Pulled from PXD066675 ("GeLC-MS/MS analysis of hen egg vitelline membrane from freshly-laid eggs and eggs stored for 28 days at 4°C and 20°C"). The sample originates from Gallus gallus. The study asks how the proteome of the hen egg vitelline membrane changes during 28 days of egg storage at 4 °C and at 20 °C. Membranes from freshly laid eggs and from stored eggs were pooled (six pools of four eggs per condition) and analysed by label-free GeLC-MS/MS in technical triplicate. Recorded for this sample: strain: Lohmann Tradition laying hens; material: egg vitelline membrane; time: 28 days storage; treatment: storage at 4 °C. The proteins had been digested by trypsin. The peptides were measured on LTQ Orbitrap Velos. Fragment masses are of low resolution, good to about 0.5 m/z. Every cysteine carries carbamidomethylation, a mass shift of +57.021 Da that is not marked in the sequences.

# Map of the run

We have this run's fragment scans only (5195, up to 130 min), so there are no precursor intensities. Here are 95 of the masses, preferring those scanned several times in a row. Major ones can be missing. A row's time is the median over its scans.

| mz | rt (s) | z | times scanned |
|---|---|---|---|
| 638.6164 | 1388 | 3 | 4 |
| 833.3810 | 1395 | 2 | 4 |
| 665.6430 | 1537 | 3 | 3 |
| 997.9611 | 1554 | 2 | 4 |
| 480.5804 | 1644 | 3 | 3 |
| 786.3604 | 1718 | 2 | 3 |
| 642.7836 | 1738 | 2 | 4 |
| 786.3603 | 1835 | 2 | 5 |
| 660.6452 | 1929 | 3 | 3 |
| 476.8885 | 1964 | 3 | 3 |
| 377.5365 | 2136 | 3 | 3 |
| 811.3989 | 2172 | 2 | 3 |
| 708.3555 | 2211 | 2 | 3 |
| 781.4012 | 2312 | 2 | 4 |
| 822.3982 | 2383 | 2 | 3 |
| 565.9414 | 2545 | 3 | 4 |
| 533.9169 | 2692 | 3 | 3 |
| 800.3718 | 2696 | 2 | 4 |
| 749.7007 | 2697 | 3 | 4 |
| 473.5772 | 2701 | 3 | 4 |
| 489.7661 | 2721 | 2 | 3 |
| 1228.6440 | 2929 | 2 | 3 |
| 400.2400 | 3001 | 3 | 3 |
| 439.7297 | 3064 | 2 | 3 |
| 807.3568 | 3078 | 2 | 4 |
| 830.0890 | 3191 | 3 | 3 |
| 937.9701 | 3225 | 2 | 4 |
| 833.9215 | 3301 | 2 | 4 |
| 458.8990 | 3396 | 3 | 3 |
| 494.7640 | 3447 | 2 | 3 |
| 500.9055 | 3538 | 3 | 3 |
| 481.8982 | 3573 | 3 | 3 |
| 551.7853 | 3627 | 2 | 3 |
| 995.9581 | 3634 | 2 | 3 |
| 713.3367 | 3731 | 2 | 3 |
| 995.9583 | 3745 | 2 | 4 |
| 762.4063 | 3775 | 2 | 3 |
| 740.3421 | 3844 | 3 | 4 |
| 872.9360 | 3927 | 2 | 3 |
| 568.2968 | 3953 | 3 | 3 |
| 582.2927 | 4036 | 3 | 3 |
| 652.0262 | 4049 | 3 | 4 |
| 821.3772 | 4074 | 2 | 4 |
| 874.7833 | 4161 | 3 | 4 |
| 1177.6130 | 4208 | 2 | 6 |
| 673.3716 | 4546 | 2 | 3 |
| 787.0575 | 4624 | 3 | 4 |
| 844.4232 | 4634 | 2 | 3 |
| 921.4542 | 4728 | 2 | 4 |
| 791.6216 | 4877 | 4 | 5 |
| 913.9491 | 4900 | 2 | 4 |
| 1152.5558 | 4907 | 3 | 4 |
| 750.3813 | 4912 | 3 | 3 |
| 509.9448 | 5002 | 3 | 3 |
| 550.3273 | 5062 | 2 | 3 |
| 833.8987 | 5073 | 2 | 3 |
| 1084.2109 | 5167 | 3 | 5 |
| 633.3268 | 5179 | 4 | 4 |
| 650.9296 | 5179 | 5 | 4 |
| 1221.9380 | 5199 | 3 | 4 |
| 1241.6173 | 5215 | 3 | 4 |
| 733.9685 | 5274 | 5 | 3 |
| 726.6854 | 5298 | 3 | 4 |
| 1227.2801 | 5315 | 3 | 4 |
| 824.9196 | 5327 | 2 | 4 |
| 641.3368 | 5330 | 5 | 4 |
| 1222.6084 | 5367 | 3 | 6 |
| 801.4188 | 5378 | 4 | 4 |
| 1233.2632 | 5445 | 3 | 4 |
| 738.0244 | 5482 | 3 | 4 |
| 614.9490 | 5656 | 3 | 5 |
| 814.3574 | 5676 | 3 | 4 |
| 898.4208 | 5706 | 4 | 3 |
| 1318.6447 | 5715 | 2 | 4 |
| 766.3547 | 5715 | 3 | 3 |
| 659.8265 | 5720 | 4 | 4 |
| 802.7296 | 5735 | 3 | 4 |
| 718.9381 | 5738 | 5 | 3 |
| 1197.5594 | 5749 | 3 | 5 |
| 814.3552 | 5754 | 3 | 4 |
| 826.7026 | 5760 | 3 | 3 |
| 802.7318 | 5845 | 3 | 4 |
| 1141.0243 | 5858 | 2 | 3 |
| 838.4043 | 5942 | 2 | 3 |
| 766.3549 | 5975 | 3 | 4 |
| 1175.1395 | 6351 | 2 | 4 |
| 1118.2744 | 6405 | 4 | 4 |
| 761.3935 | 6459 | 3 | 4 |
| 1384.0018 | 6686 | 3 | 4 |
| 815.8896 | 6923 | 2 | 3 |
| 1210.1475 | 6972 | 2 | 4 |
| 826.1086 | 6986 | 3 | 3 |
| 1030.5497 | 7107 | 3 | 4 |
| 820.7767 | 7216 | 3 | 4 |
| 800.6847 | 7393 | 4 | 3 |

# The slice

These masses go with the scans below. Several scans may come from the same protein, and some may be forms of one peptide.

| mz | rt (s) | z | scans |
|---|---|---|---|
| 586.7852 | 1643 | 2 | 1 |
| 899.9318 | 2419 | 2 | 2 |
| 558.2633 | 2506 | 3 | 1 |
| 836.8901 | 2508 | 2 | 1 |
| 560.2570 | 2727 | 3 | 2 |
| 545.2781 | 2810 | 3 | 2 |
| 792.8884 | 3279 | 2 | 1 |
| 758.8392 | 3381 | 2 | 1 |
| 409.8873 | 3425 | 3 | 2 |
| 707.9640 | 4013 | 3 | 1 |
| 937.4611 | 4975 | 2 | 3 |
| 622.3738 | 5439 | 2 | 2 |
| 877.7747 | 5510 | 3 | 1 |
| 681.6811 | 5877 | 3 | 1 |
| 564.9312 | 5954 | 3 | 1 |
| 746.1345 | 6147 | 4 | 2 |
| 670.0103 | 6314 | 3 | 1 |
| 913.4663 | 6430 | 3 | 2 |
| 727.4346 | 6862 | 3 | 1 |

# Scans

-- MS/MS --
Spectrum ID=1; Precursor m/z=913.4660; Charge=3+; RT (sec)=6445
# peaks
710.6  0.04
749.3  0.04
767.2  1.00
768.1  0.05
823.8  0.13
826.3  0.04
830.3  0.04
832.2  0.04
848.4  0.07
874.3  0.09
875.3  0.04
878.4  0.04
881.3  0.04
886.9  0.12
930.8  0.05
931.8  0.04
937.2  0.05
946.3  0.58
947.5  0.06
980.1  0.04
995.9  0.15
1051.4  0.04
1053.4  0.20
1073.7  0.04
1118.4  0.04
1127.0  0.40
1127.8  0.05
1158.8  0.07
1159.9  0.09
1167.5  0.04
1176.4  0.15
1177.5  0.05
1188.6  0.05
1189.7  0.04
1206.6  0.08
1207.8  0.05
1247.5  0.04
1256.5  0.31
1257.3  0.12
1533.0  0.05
Assignment: VQCVFDVSGTLPPEEASLVYFPKR
How sure: 0.90
Interpreted peaks: 1533.0 is y13, 767.2 is y13(2+), 823.8 is y14(2+) +L, 874.3 is y15(2+) +T, 946.3 is y17(2+) +SG, 995.9 is y18(2+) +V, 1053.4 is y19(2+) +D, 1127.0 is y20(2+) +F, 1176.4 is y21(2+) +V, 1256.5 is y22(2+) +C, 749.3 is b6, 848.4 is b7 +V, 1206.6 is b11, 1188.6 is b11-H2O, 1189.7 is b11-H2O iso1

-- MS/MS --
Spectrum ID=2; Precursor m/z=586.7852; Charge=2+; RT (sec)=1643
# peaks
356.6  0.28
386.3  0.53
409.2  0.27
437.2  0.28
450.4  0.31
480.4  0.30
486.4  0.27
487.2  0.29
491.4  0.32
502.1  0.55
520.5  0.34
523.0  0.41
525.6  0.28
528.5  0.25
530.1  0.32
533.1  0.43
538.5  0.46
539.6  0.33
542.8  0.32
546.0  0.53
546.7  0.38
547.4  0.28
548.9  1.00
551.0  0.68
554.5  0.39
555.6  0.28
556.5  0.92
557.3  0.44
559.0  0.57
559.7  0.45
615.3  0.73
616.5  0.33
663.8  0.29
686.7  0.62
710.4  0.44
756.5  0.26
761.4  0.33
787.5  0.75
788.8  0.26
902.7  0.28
Assignment: NGVDSNVPSQR
How sure: 0.40
Interpreted peaks: 487.2 is y4, 787.5 is y7 +SNV, 902.7 is y8 +D, 386.3 is b4

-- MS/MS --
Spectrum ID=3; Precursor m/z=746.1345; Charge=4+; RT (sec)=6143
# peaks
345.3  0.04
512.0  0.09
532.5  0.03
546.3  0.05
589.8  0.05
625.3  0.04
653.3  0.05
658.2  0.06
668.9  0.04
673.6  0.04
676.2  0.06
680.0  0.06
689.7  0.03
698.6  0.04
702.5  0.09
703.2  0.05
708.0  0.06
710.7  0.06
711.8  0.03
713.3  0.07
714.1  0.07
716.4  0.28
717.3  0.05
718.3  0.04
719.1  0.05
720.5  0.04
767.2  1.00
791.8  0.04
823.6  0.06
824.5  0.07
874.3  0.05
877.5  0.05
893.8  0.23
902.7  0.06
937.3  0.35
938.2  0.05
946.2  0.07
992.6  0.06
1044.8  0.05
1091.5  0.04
Compared with scan 1, this peptide measures about 243.13 Da heavier. The peaks in common include scan 1's y13(2+), y14(2+), y15(2+) and y17(2+). Shifted by that mass: that scan's b6 to 992.6 (b8 here), b7 to 1091.5 (b9 here).
Assignment: SRVQCVFDVSGTLPPEEASLVYFPKR
How sure: 0.90
Interpreted peaks: 767.2 is y13(2+), 512.0 is y13(3+), 823.6 is y14(2+) +L, 874.3 is y15(2+) +T, 902.7 is y16(2+) +G, 946.2 is y17(2+) +S, 877.5 is b7, 992.6 is b8 +D, 1091.5 is b9 +V, 893.8 is y16-H2O(2+), 716.4 is b13-H2O(2+), 702.5 is a6 or y19(3+)

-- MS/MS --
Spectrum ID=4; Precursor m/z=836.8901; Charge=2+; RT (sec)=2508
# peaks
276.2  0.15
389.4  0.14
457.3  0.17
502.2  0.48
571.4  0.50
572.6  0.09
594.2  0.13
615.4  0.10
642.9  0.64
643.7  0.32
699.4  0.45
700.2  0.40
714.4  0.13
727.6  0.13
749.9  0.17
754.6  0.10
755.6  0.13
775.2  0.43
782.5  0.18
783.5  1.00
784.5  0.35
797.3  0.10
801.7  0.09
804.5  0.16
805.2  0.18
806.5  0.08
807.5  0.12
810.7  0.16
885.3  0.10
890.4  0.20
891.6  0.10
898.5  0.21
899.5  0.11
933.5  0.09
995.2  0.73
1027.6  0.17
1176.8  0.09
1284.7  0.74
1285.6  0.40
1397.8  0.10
Assignment: FQLPCEDPDNPGKR
How sure: 0.99
Interpreted peaks: 457.3 is y4, 571.4 is y5 +N, 783.5 is y7 +PD, 898.5 is y8 +D, 1027.6 is y9 +E, 1284.7 is y11 +PC, 642.9 is y11(2+), 1397.8 is y12 +L, 699.4 is y12(2+), 276.2 is b2 +FQ, 389.4 is b3 +L, 775.2 is b6 +PCE, 890.4 is b7 +D, 749.9 is b13(2+), 754.6 is y13-H2O(2+), 784.5 is y7 iso1, 891.6 is b7 iso1, 899.5 is y8 iso1, 1285.6 is y11 iso1

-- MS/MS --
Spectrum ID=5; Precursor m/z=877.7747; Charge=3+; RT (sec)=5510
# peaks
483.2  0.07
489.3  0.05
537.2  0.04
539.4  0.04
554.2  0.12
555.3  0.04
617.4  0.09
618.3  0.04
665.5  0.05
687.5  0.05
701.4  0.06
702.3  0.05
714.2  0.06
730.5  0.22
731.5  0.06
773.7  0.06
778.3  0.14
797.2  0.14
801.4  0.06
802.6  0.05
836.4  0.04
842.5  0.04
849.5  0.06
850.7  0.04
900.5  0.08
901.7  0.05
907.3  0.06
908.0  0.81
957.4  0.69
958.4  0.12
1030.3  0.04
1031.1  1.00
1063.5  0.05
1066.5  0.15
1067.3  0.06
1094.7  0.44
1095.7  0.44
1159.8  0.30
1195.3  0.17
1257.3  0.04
Assignment: ENAEGAFVVCGALHVAYNTRLPSR
How sure: 0.90
Interpreted peaks: 714.2 is y12(2+), 908.0 is y16(2+), 957.4 is y17(2+) +V, 687.5 is y18(3+) +F, 1066.5 is y19(2+) +A, 1094.7 is y20(2+) +G, 730.5 is y20(3+), 483.2 is b5-H2O, 554.2 is b6-H2O, 701.4 is b7-H2O, 801.4 is b8-NH3, 900.5 is b9-NH3, 778.3 is y14(2+) or b15(2+), 901.7 is b9-NH3 iso1

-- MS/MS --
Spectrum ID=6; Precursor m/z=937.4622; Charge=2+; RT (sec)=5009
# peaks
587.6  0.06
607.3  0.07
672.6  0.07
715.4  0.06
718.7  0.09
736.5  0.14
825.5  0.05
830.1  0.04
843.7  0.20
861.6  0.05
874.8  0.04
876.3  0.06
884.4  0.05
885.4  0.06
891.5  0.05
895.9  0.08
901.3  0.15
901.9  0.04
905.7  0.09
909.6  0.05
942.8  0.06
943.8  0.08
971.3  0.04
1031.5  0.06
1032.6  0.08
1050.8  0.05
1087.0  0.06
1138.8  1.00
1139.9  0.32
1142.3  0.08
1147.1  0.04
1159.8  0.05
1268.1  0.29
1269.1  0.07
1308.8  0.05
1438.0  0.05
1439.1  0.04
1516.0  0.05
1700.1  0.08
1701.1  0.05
Assignment: M(ox)ECGLEPVVQQDIAIR
How sure: 0.99
Interpreted peaks: 587.6 is y5, 715.4 is y6 +Q, 843.7 is y7 +Q, 942.8 is y8 +V, 1138.8 is y10 +PV, 1268.1 is y11 +E, 1438.0 is y13 +GL, 607.3 is b5, 736.5 is b6 +E, 1031.5 is b9 +PVV, 1159.8 is b10 +Q, 1516.0 is b13 +QDI, 1700.1 is b15 +AI, 825.5 is y7-H2O, 718.7 is b6-H2O, 1139.9 is y10 iso1, 1269.1 is y11 iso1, 1439.1 is y13 iso1, 1701.1 is b15 iso1

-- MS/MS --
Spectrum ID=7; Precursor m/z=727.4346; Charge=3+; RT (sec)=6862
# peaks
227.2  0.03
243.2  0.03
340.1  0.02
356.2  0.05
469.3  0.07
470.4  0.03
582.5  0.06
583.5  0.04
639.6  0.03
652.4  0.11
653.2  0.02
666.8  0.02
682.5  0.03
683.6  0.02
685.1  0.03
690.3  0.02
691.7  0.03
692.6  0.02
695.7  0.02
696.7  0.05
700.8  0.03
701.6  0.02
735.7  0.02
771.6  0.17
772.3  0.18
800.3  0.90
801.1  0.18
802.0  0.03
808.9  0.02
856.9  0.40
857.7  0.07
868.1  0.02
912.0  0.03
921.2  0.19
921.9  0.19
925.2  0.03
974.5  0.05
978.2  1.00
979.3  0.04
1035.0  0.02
Assignment: IIIELGPSVIIVEKDSISVR
How sure: 0.90
Interpreted peaks: 771.6 is y14(2+), 800.3 is y15(2+) +G, 856.9 is y16(2+) +L, 921.2 is y17(2+) +E, 652.4 is y18(3+) +I, 227.2 is b2 +II, 340.1 is b3 +I, 469.3 is b4 +E, 582.5 is b5 +L, 639.6 is b6 +G, 470.4 is b4 iso1

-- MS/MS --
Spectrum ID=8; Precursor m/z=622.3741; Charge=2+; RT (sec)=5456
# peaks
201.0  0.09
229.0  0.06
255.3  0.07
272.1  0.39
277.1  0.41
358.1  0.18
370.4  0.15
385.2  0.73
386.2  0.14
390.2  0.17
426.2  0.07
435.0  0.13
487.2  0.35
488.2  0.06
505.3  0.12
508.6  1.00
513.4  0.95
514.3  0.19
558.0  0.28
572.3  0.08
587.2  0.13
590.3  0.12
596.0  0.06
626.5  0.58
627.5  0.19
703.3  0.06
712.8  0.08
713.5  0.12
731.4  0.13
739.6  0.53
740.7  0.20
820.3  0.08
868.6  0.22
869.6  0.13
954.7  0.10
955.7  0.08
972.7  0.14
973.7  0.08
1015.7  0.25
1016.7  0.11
Assignment: EVFELLKIPR
How sure: 0.99
Interpreted peaks: 272.1 is y2 +PR, 385.2 is y3 +I, 513.4 is y4 +K, 626.5 is y5 +L, 739.6 is y6 +L, 370.4 is y6(2+), 868.6 is y7 +E, 435.0 is y7(2+), 1015.7 is y8 +F, 508.6 is y8(2+), 558.0 is y9(2+) +V, 229.0 is b2 +EV, 505.3 is b4 +FE, 731.4 is b6 +LL, 972.7 is b8 +KI, 255.3 is y2-NH3, 358.1 is b3-H2O, 487.2 is b4-H2O, 713.5 is b6-H2O, 954.7 is b8-H2O, 201.0 is a2, 590.3 is a5, 703.3 is a6, 386.2 is y3 iso1, 514.3 is y4 iso1, 627.5 is y5 iso1, 740.7 is y6 iso1, 869.6 is y7 iso1, 973.7 is b8 iso1, 1016.7 is y8 iso1

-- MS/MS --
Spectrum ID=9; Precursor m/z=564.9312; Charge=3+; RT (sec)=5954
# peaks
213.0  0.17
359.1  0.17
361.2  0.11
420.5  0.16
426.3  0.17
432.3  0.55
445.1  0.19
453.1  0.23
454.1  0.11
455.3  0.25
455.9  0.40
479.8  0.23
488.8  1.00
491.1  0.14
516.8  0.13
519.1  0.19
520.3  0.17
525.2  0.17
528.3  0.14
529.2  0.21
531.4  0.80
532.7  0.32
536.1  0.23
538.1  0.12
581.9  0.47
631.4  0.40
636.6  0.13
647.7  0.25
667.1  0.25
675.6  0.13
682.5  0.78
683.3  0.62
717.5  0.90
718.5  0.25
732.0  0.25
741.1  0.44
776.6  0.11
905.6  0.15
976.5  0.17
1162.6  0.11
Assignment: unknown

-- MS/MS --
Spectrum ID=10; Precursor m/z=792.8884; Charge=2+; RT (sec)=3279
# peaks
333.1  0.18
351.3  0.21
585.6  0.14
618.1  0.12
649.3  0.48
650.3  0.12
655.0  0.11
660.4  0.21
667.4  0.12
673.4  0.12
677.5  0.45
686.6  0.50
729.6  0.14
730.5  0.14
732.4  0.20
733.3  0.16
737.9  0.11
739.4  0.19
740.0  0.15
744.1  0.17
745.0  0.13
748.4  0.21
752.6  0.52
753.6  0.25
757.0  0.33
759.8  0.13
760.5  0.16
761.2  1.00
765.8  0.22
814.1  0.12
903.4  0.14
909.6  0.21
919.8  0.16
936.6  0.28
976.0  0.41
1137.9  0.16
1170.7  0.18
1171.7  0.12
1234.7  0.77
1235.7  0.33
Assignment: VNHPDLLFPM(ox)EEK
How sure: 0.99
Interpreted peaks: 649.3 is y5, 909.6 is y7 +LF, 1234.7 is y10 +PDL, 618.1 is y10(2+), 686.6 is y11(2+) +H, 351.3 is b3 +VNH, 936.6 is b8, 677.5 is y11-H2O(2+), 650.3 is y5 iso1, 1235.7 is y10 iso1

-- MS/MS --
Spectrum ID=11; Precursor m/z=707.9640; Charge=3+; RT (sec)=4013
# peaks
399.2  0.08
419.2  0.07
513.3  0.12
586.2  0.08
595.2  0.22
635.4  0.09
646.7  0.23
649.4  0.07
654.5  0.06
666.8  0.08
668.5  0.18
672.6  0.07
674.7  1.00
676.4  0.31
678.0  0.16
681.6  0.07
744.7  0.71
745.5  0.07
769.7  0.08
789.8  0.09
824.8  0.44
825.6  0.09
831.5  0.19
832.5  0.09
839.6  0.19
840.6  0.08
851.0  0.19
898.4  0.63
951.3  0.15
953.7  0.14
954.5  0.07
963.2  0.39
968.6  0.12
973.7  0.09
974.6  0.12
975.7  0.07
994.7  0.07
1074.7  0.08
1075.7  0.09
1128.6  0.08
Assignment: TPEFCPVYCEYYNSHR
How sure: 0.99
Interpreted peaks: 399.2 is y3 +SHR, 513.3 is y4 +N, 676.4 is y5 +Y, 839.6 is y6 +Y, 968.6 is y7 +E, 1128.6 is y8 +C, 646.7 is y9(2+) +Y, 744.7 is y11(2+) +PV, 824.8 is y12(2+) +C, 674.7 is y15(3+) +PEF, 635.4 is b5, 831.5 is b7 +PV, 994.7 is b8 +Y, 974.6 is b15(2+), 953.7 is y14-H2O(2+), 832.5 is b7 iso1, 840.6 is y6 iso1

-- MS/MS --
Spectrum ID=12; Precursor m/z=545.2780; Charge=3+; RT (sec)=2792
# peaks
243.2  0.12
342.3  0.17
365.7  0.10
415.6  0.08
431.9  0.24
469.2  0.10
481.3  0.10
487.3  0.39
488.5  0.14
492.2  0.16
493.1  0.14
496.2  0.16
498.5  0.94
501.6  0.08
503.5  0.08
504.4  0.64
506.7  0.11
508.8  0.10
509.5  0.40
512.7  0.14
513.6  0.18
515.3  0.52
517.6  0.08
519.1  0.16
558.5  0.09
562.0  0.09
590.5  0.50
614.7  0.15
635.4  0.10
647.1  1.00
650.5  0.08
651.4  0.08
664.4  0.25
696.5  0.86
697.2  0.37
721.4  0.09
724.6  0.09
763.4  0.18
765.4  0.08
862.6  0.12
Assignment: NQVLGM(ox)LETAEKER
How sure: 0.99
Interpreted peaks: 862.6 is y7, 562.0 is y9(2+) +M(ox)L, 590.5 is y10(2+) +G, 647.1 is y11(2+) +L, 696.5 is y12(2+) +V, 243.2 is b2 +NQ, 342.3 is b3 +V, 721.4 is b13-H2O(2+), 431.9 is y7(2+) or y11(3+)

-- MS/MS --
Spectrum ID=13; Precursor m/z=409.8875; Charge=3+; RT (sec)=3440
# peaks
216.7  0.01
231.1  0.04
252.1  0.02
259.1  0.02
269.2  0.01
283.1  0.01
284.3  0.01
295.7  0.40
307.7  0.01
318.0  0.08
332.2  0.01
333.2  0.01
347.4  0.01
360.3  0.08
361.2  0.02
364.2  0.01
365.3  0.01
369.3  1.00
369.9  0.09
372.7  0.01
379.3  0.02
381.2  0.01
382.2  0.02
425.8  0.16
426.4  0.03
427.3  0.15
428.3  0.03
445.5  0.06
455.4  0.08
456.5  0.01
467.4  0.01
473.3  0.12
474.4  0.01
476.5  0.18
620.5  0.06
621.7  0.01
Assignment: EFTLFSATRR
How sure: 0.99
Interpreted peaks: 252.1 is y4(2+), 295.7 is y5(2+) +S, 369.3 is y6(2+) +F, 425.8 is y7(2+) +L, 476.5 is y8(2+) +T, 318.0 is y8(3+), 473.3 is b4-H2O, 620.5 is b5-H2O, 360.3 is y6-H2O(2+) or b3-H2O, 474.4 is b4-H2O iso1

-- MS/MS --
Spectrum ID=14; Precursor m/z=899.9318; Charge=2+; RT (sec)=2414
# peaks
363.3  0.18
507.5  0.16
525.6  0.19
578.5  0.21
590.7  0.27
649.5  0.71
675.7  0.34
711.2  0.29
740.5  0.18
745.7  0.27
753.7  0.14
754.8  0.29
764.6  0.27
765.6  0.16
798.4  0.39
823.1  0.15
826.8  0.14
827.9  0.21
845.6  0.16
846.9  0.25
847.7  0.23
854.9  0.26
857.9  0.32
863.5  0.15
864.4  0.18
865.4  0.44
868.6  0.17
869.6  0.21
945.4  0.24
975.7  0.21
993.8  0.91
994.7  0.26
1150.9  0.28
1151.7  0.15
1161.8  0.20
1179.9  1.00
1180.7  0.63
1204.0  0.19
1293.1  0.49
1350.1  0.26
Assignment: FGSSAGLWTKDAAGSSEK
How sure: 0.99
Interpreted peaks: 363.3 is y3 +SEK, 578.5 is y6 +AGS, 649.5 is y7 +A, 764.6 is y8 +D, 993.8 is y10 +TK, 1179.9 is y11 +W, 590.7 is y11(2+), 1293.1 is y12 +L, 711.2 is y14(2+) +AG, 754.8 is y15(2+) +S, 798.4 is y16(2+) +S, 826.8 is y17(2+) +G, 1150.9 is b11, 1161.8 is y11-H2O, 1204.0 is b12-H2O, 507.5 is y5 or b6, 675.7 is y13(2+) or b14(2+), 1350.1 is y13 or b14, 765.6 is y8 iso1, 994.7 is y10 iso1, 1180.7 is y11 iso1

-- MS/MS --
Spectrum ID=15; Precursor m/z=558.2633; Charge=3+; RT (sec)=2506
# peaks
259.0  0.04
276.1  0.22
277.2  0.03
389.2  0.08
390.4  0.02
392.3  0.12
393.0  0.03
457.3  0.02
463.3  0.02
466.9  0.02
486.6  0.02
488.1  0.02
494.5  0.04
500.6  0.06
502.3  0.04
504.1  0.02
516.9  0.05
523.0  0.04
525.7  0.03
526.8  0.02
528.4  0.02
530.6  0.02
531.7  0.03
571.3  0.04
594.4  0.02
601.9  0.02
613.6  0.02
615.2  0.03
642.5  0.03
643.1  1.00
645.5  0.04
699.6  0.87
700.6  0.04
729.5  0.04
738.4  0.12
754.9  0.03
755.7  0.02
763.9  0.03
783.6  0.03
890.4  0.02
Same neutral mass as scan 4, in a different charge state and at about the same time. The peaks in common include scan 4's b2, b3, b7, y4, y5, y7, y11(2+) and y12(2+).
Assignment: FQLPCEDPDNPGKR
How sure: 0.90
Interpreted peaks: 457.3 is y4, 571.3 is y5 +N, 783.6 is y7 +PD, 392.3 is y7(2+), 643.1 is y11(2+), 699.6 is y12(2+) +L, 276.1 is b2 +FQ, 389.2 is b3 +L, 890.4 is b7

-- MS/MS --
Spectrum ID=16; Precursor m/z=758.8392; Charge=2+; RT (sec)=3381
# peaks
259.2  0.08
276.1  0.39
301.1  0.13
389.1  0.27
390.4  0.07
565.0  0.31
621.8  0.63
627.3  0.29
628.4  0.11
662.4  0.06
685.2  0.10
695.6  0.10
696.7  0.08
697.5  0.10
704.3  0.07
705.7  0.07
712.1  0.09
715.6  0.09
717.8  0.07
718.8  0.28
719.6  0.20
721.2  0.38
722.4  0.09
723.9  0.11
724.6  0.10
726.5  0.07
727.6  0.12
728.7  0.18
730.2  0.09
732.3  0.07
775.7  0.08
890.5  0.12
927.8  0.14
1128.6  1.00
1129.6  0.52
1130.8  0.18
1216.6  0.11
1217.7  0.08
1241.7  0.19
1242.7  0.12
Compared with scan 4, this peptide measures about 156.10 Da lighter. Shared peaks include scan 4's b2, b3 and b7. Moved by the same mass, divided by the ion's charge: scan 4's y4 to 301.1 (y3 here), y7 to 627.3 (y6 here), y11 to 1128.6 (y10 here), y11(2+) to 565.0 (y10(2+) here), y12 to 1241.7 (y11 here).
Assignment: FQLPCEDPDNPGK
How sure: 0.99
Interpreted peaks: 301.1 is y3 +PGK, 627.3 is y6 +PDN, 1128.6 is y10, 565.0 is y10(2+), 1241.7 is y11 +L, 685.2 is y12(2+) +Q, 276.1 is b2 +FQ, 389.1 is b3 +L, 890.5 is b7, 1216.6 is b10 +PDN, 259.2 is b2-NH3, 1129.6 is y10 iso1, 1217.7 is b10 iso1, 1242.7 is y11 iso1

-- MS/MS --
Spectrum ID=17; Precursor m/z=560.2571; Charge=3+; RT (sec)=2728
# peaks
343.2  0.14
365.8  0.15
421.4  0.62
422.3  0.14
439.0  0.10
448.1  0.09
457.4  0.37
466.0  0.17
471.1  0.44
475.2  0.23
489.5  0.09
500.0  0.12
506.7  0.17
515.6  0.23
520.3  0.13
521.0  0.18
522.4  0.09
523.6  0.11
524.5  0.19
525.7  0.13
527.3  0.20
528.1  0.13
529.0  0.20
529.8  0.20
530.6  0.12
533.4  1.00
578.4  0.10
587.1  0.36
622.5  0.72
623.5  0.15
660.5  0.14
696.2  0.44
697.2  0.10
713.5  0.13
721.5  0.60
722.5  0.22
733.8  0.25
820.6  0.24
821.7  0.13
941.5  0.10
Assignment: QCAM(ox)SHQVVFNWR
How sure: 0.99
Interpreted peaks: 622.5 is y4, 721.5 is y5 +V, 820.6 is y6 +V, 587.1 is y9(2+) +SHQ, 696.2 is y11(2+) +AM(ox), 457.4 is y3-H2O, 421.4 is b7-H2O(2+), 520.3 is b9-H2O(2+), 343.2 is b3-NH3 or y2-H2O, 475.2 is y3 or y7(2+), 623.5 is y4 iso1, 722.5 is y5 iso1, 821.7 is y6 iso1

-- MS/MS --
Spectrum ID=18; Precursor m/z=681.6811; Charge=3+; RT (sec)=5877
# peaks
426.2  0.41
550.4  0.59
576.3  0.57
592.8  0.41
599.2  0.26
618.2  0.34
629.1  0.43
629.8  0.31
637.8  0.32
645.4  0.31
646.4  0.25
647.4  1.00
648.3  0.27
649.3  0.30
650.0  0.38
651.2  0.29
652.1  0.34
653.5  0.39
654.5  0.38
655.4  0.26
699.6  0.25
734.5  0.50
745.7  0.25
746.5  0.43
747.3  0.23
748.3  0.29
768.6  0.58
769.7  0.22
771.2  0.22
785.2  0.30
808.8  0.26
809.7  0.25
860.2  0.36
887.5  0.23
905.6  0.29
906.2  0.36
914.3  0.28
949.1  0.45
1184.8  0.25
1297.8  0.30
Assignment: VVETNYDEYALVATQISK
How sure: 0.60
Interpreted peaks: 576.3 is y5, 647.4 is y6 +A, 746.5 is y7 +V, 592.8 is b10(2+), 1297.8 is b11 +L, 649.3 is b11(2+), 734.5 is b13(2+) +VA, 785.2 is b14(2+) +T, 905.6 is b16(2+) +QI, 949.1 is b17(2+) +S, 648.3 is y6 iso1, 747.3 is y7 iso1

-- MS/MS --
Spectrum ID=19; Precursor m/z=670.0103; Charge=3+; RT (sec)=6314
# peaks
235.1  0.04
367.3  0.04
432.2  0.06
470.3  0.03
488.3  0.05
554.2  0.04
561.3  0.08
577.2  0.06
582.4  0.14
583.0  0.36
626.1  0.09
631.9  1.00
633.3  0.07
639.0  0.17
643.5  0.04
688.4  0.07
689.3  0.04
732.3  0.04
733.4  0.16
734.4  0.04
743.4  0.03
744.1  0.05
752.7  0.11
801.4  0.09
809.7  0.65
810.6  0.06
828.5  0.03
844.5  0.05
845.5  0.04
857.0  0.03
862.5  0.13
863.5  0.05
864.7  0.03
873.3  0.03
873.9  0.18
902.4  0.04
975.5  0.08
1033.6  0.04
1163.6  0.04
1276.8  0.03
Assignment: DFKNQVLGMLETAEKER
How sure: 0.99
Interpreted peaks: 561.3 is y4, 733.4 is y6 +TA, 862.5 is y7 +E, 975.5 is y8 +L, 1163.6 is y10 +GM, 582.4 is y10(2+), 1276.8 is y11 +L, 639.0 is y11(2+), 688.4 is y12(2+) +V, 752.7 is y13(2+) +Q, 809.7 is y14(2+) +N, 873.9 is y15(2+) +K, 631.9 is y16(3+) +F, 633.3 is b5, 732.3 is b6 +V, 902.4 is b8 +LG, 1033.6 is b9 +M, 743.4 is y13-H2O(2+), 801.4 is y14-NH3(2+), 828.5 is b7-NH3, 235.1 is a2, 626.1 is y16-NH3(3+) or y16-H2O(3+), 734.4 is y6 iso1, 863.5 is y7 iso1

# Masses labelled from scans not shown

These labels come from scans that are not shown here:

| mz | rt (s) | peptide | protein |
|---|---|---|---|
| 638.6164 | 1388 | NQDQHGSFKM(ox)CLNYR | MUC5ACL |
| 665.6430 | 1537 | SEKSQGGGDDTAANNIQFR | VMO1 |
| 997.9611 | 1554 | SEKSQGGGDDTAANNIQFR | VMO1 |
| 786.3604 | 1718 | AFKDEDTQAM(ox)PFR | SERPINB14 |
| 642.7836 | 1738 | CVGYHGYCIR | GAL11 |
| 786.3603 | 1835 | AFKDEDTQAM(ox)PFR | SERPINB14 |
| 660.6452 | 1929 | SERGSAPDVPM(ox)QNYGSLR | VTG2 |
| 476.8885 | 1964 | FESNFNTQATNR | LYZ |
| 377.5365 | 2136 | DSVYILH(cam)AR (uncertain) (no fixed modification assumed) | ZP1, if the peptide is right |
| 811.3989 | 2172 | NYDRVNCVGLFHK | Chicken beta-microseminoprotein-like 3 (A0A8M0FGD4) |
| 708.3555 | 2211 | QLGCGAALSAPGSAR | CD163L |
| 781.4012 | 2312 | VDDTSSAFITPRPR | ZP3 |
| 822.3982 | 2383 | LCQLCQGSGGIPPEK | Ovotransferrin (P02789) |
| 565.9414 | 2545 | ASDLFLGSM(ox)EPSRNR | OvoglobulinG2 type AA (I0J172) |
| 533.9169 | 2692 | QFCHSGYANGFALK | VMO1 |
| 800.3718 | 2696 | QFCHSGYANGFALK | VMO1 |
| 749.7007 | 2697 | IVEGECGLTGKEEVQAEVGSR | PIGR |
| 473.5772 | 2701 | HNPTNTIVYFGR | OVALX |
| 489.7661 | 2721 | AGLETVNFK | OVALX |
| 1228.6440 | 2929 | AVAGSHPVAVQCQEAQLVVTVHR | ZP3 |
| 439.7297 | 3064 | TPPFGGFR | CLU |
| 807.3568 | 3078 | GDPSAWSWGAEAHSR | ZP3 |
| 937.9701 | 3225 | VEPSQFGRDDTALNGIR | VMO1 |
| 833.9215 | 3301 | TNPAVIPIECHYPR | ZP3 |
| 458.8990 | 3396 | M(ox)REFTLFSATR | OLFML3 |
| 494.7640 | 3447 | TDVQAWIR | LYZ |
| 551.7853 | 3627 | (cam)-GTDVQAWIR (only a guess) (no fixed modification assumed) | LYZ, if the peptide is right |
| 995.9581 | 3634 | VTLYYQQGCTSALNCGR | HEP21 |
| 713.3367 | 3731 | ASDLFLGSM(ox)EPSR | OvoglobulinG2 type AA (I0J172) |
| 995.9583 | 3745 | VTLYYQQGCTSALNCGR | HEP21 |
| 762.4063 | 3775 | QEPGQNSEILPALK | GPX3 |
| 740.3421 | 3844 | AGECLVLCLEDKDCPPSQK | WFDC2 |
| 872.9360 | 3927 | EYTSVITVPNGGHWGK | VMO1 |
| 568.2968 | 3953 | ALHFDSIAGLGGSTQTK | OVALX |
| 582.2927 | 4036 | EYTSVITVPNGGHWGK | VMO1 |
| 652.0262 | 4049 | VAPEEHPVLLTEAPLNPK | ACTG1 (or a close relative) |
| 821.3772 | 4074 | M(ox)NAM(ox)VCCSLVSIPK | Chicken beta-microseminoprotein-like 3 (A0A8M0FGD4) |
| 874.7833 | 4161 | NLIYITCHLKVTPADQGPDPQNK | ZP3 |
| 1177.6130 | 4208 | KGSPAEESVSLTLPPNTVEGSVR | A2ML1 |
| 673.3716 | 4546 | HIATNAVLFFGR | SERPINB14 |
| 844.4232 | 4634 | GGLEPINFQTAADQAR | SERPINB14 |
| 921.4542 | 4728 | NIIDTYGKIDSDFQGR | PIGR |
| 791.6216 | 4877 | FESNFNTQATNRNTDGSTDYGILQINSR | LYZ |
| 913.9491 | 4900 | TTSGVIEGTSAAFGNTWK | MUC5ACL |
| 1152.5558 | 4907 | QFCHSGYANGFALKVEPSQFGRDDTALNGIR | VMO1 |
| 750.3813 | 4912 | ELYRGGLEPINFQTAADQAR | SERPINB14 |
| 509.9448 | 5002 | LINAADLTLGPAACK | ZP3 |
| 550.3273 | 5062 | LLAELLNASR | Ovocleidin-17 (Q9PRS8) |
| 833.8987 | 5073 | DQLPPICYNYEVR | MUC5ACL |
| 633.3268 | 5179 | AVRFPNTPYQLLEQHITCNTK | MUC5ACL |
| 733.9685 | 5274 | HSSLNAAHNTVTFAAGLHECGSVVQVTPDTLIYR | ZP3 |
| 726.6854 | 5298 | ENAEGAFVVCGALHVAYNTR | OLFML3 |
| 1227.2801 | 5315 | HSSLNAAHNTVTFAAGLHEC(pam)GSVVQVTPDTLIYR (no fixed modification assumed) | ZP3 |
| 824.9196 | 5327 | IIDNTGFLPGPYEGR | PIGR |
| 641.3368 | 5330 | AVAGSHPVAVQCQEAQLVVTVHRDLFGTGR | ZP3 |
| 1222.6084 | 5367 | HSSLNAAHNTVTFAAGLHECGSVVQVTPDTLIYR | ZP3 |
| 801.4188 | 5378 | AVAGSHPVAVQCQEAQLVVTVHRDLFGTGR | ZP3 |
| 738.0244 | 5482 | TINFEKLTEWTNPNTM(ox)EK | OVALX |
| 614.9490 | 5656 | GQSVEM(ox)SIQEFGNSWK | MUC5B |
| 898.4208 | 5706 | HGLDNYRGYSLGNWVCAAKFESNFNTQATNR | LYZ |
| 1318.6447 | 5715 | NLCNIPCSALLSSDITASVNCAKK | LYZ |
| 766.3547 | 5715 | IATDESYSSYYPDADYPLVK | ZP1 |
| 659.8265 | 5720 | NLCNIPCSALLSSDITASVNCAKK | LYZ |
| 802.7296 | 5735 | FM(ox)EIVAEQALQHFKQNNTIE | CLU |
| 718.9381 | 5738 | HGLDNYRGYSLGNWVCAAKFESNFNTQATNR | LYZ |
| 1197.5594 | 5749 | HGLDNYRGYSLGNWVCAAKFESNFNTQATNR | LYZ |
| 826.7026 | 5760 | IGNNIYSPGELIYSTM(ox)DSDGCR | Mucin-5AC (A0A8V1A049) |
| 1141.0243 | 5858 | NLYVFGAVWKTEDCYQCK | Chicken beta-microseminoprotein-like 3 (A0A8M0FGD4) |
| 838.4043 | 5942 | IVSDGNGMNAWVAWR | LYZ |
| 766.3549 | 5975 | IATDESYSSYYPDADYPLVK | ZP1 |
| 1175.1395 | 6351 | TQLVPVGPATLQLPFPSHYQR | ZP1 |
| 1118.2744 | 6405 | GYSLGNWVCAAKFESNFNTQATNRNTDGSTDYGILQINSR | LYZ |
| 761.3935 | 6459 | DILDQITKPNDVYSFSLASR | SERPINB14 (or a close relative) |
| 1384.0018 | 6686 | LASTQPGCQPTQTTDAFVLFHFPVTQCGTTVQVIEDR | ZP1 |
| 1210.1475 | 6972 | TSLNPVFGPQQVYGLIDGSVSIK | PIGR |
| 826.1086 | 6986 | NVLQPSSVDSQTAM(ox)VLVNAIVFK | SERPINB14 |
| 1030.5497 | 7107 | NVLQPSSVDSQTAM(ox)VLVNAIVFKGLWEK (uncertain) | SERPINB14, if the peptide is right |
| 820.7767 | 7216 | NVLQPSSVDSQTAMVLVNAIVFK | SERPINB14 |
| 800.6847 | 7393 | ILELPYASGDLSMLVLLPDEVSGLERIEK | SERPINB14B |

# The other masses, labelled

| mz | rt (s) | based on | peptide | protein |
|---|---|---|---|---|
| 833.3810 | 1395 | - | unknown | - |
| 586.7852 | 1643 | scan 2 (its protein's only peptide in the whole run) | NGVDSNVPSQR (only a guess) | NUFIP1, if the peptide is right (rests on one peptide) |
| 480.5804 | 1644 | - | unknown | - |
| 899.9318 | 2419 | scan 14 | FGSSAGLWTKDAAGSSEK | OLFML3 |
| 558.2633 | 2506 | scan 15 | FQLPCEDPDNPGKR | Mucin 6, oligomeric mucus/gel-forming (A0A8V0ZRJ7) |
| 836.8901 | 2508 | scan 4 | FQLPCEDPDNPGKR | Mucin 6, oligomeric mucus/gel-forming (A0A8V0ZRJ7) |
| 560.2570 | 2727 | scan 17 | QCAM(ox)SHQVVFNWR | MUC6 |
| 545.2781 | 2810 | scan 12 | NQVLGM(ox)LETAEKER | OLFML3 |
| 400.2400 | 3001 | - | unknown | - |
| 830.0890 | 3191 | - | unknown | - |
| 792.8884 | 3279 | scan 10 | VNHPDLLFPM(ox)EEK | Ig mu chain C region (P01875) |
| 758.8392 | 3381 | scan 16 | FQLPCEDPDNPGK | Mucin 6, oligomeric mucus/gel-forming (A0A8V0ZRJ7) |
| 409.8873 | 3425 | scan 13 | EFTLFSATRR | OLFML3 |
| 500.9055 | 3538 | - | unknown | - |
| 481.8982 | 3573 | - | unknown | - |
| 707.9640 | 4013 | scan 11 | TPEFCPVYCEYYNSHR | MUC6 |
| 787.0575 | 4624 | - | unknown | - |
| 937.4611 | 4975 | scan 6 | M(ox)ECGLEPVVQQDIAIR | Ig mu chain C region (P01875) |
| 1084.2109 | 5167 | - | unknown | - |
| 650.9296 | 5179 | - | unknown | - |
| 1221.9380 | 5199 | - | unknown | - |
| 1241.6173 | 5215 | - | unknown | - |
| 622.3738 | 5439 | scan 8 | EVFELLKIPR | UMOD |
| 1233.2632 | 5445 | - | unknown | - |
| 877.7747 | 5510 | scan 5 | ENAEGAFVVCGALHVAYNTRLPSR | OLFML3 |
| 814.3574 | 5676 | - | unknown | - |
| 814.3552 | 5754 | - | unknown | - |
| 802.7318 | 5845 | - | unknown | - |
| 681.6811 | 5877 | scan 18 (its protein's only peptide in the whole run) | VVETNYDEYALVATQISK (uncertain) | PTGDS, if the peptide is right (rests on one peptide) |
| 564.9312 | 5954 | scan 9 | unknown | - |
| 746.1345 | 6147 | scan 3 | SRVQCVFDVSGTLPPEEASLVYFPKR | OLFML3 |
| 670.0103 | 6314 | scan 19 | DFKNQVLGMLETAEKER | OLFML3 |
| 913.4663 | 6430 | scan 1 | VQCVFDVSGTLPPEEASLVYFPKR | OLFML3 |
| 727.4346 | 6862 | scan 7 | IIIELGPSVIIVEKDSISVR | MUC6 |
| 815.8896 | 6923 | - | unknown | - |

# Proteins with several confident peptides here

- Scans 1, 3, 5, 12, 13, 14 and 19: 7 peptides of Olfactomedin-like protein 3 (OLFML3, Q25C36). These scans cover residues 55-71, 149-166, 186-195 and 306-355 of its 392 residues.
- Scans 4, 15 and 16: 2 peptides of Mucin 6, oligomeric mucus/gel-forming (A0A8V0ZRJ7). These scans cover residues 1731-1744 of its 1764 residues.
- Scans 6 and 10: 2 peptides of Ig mu chain C region (P01875). These scans cover residues 203-218 and 298-310 of its 446 residues.
- Scans 7, 11 and 17: 3 peptides of Mucin-6 (MUC6, F1NBL0). These scans cover residues 53-72, 235-247 and 1078-1093 of its 1185 residues.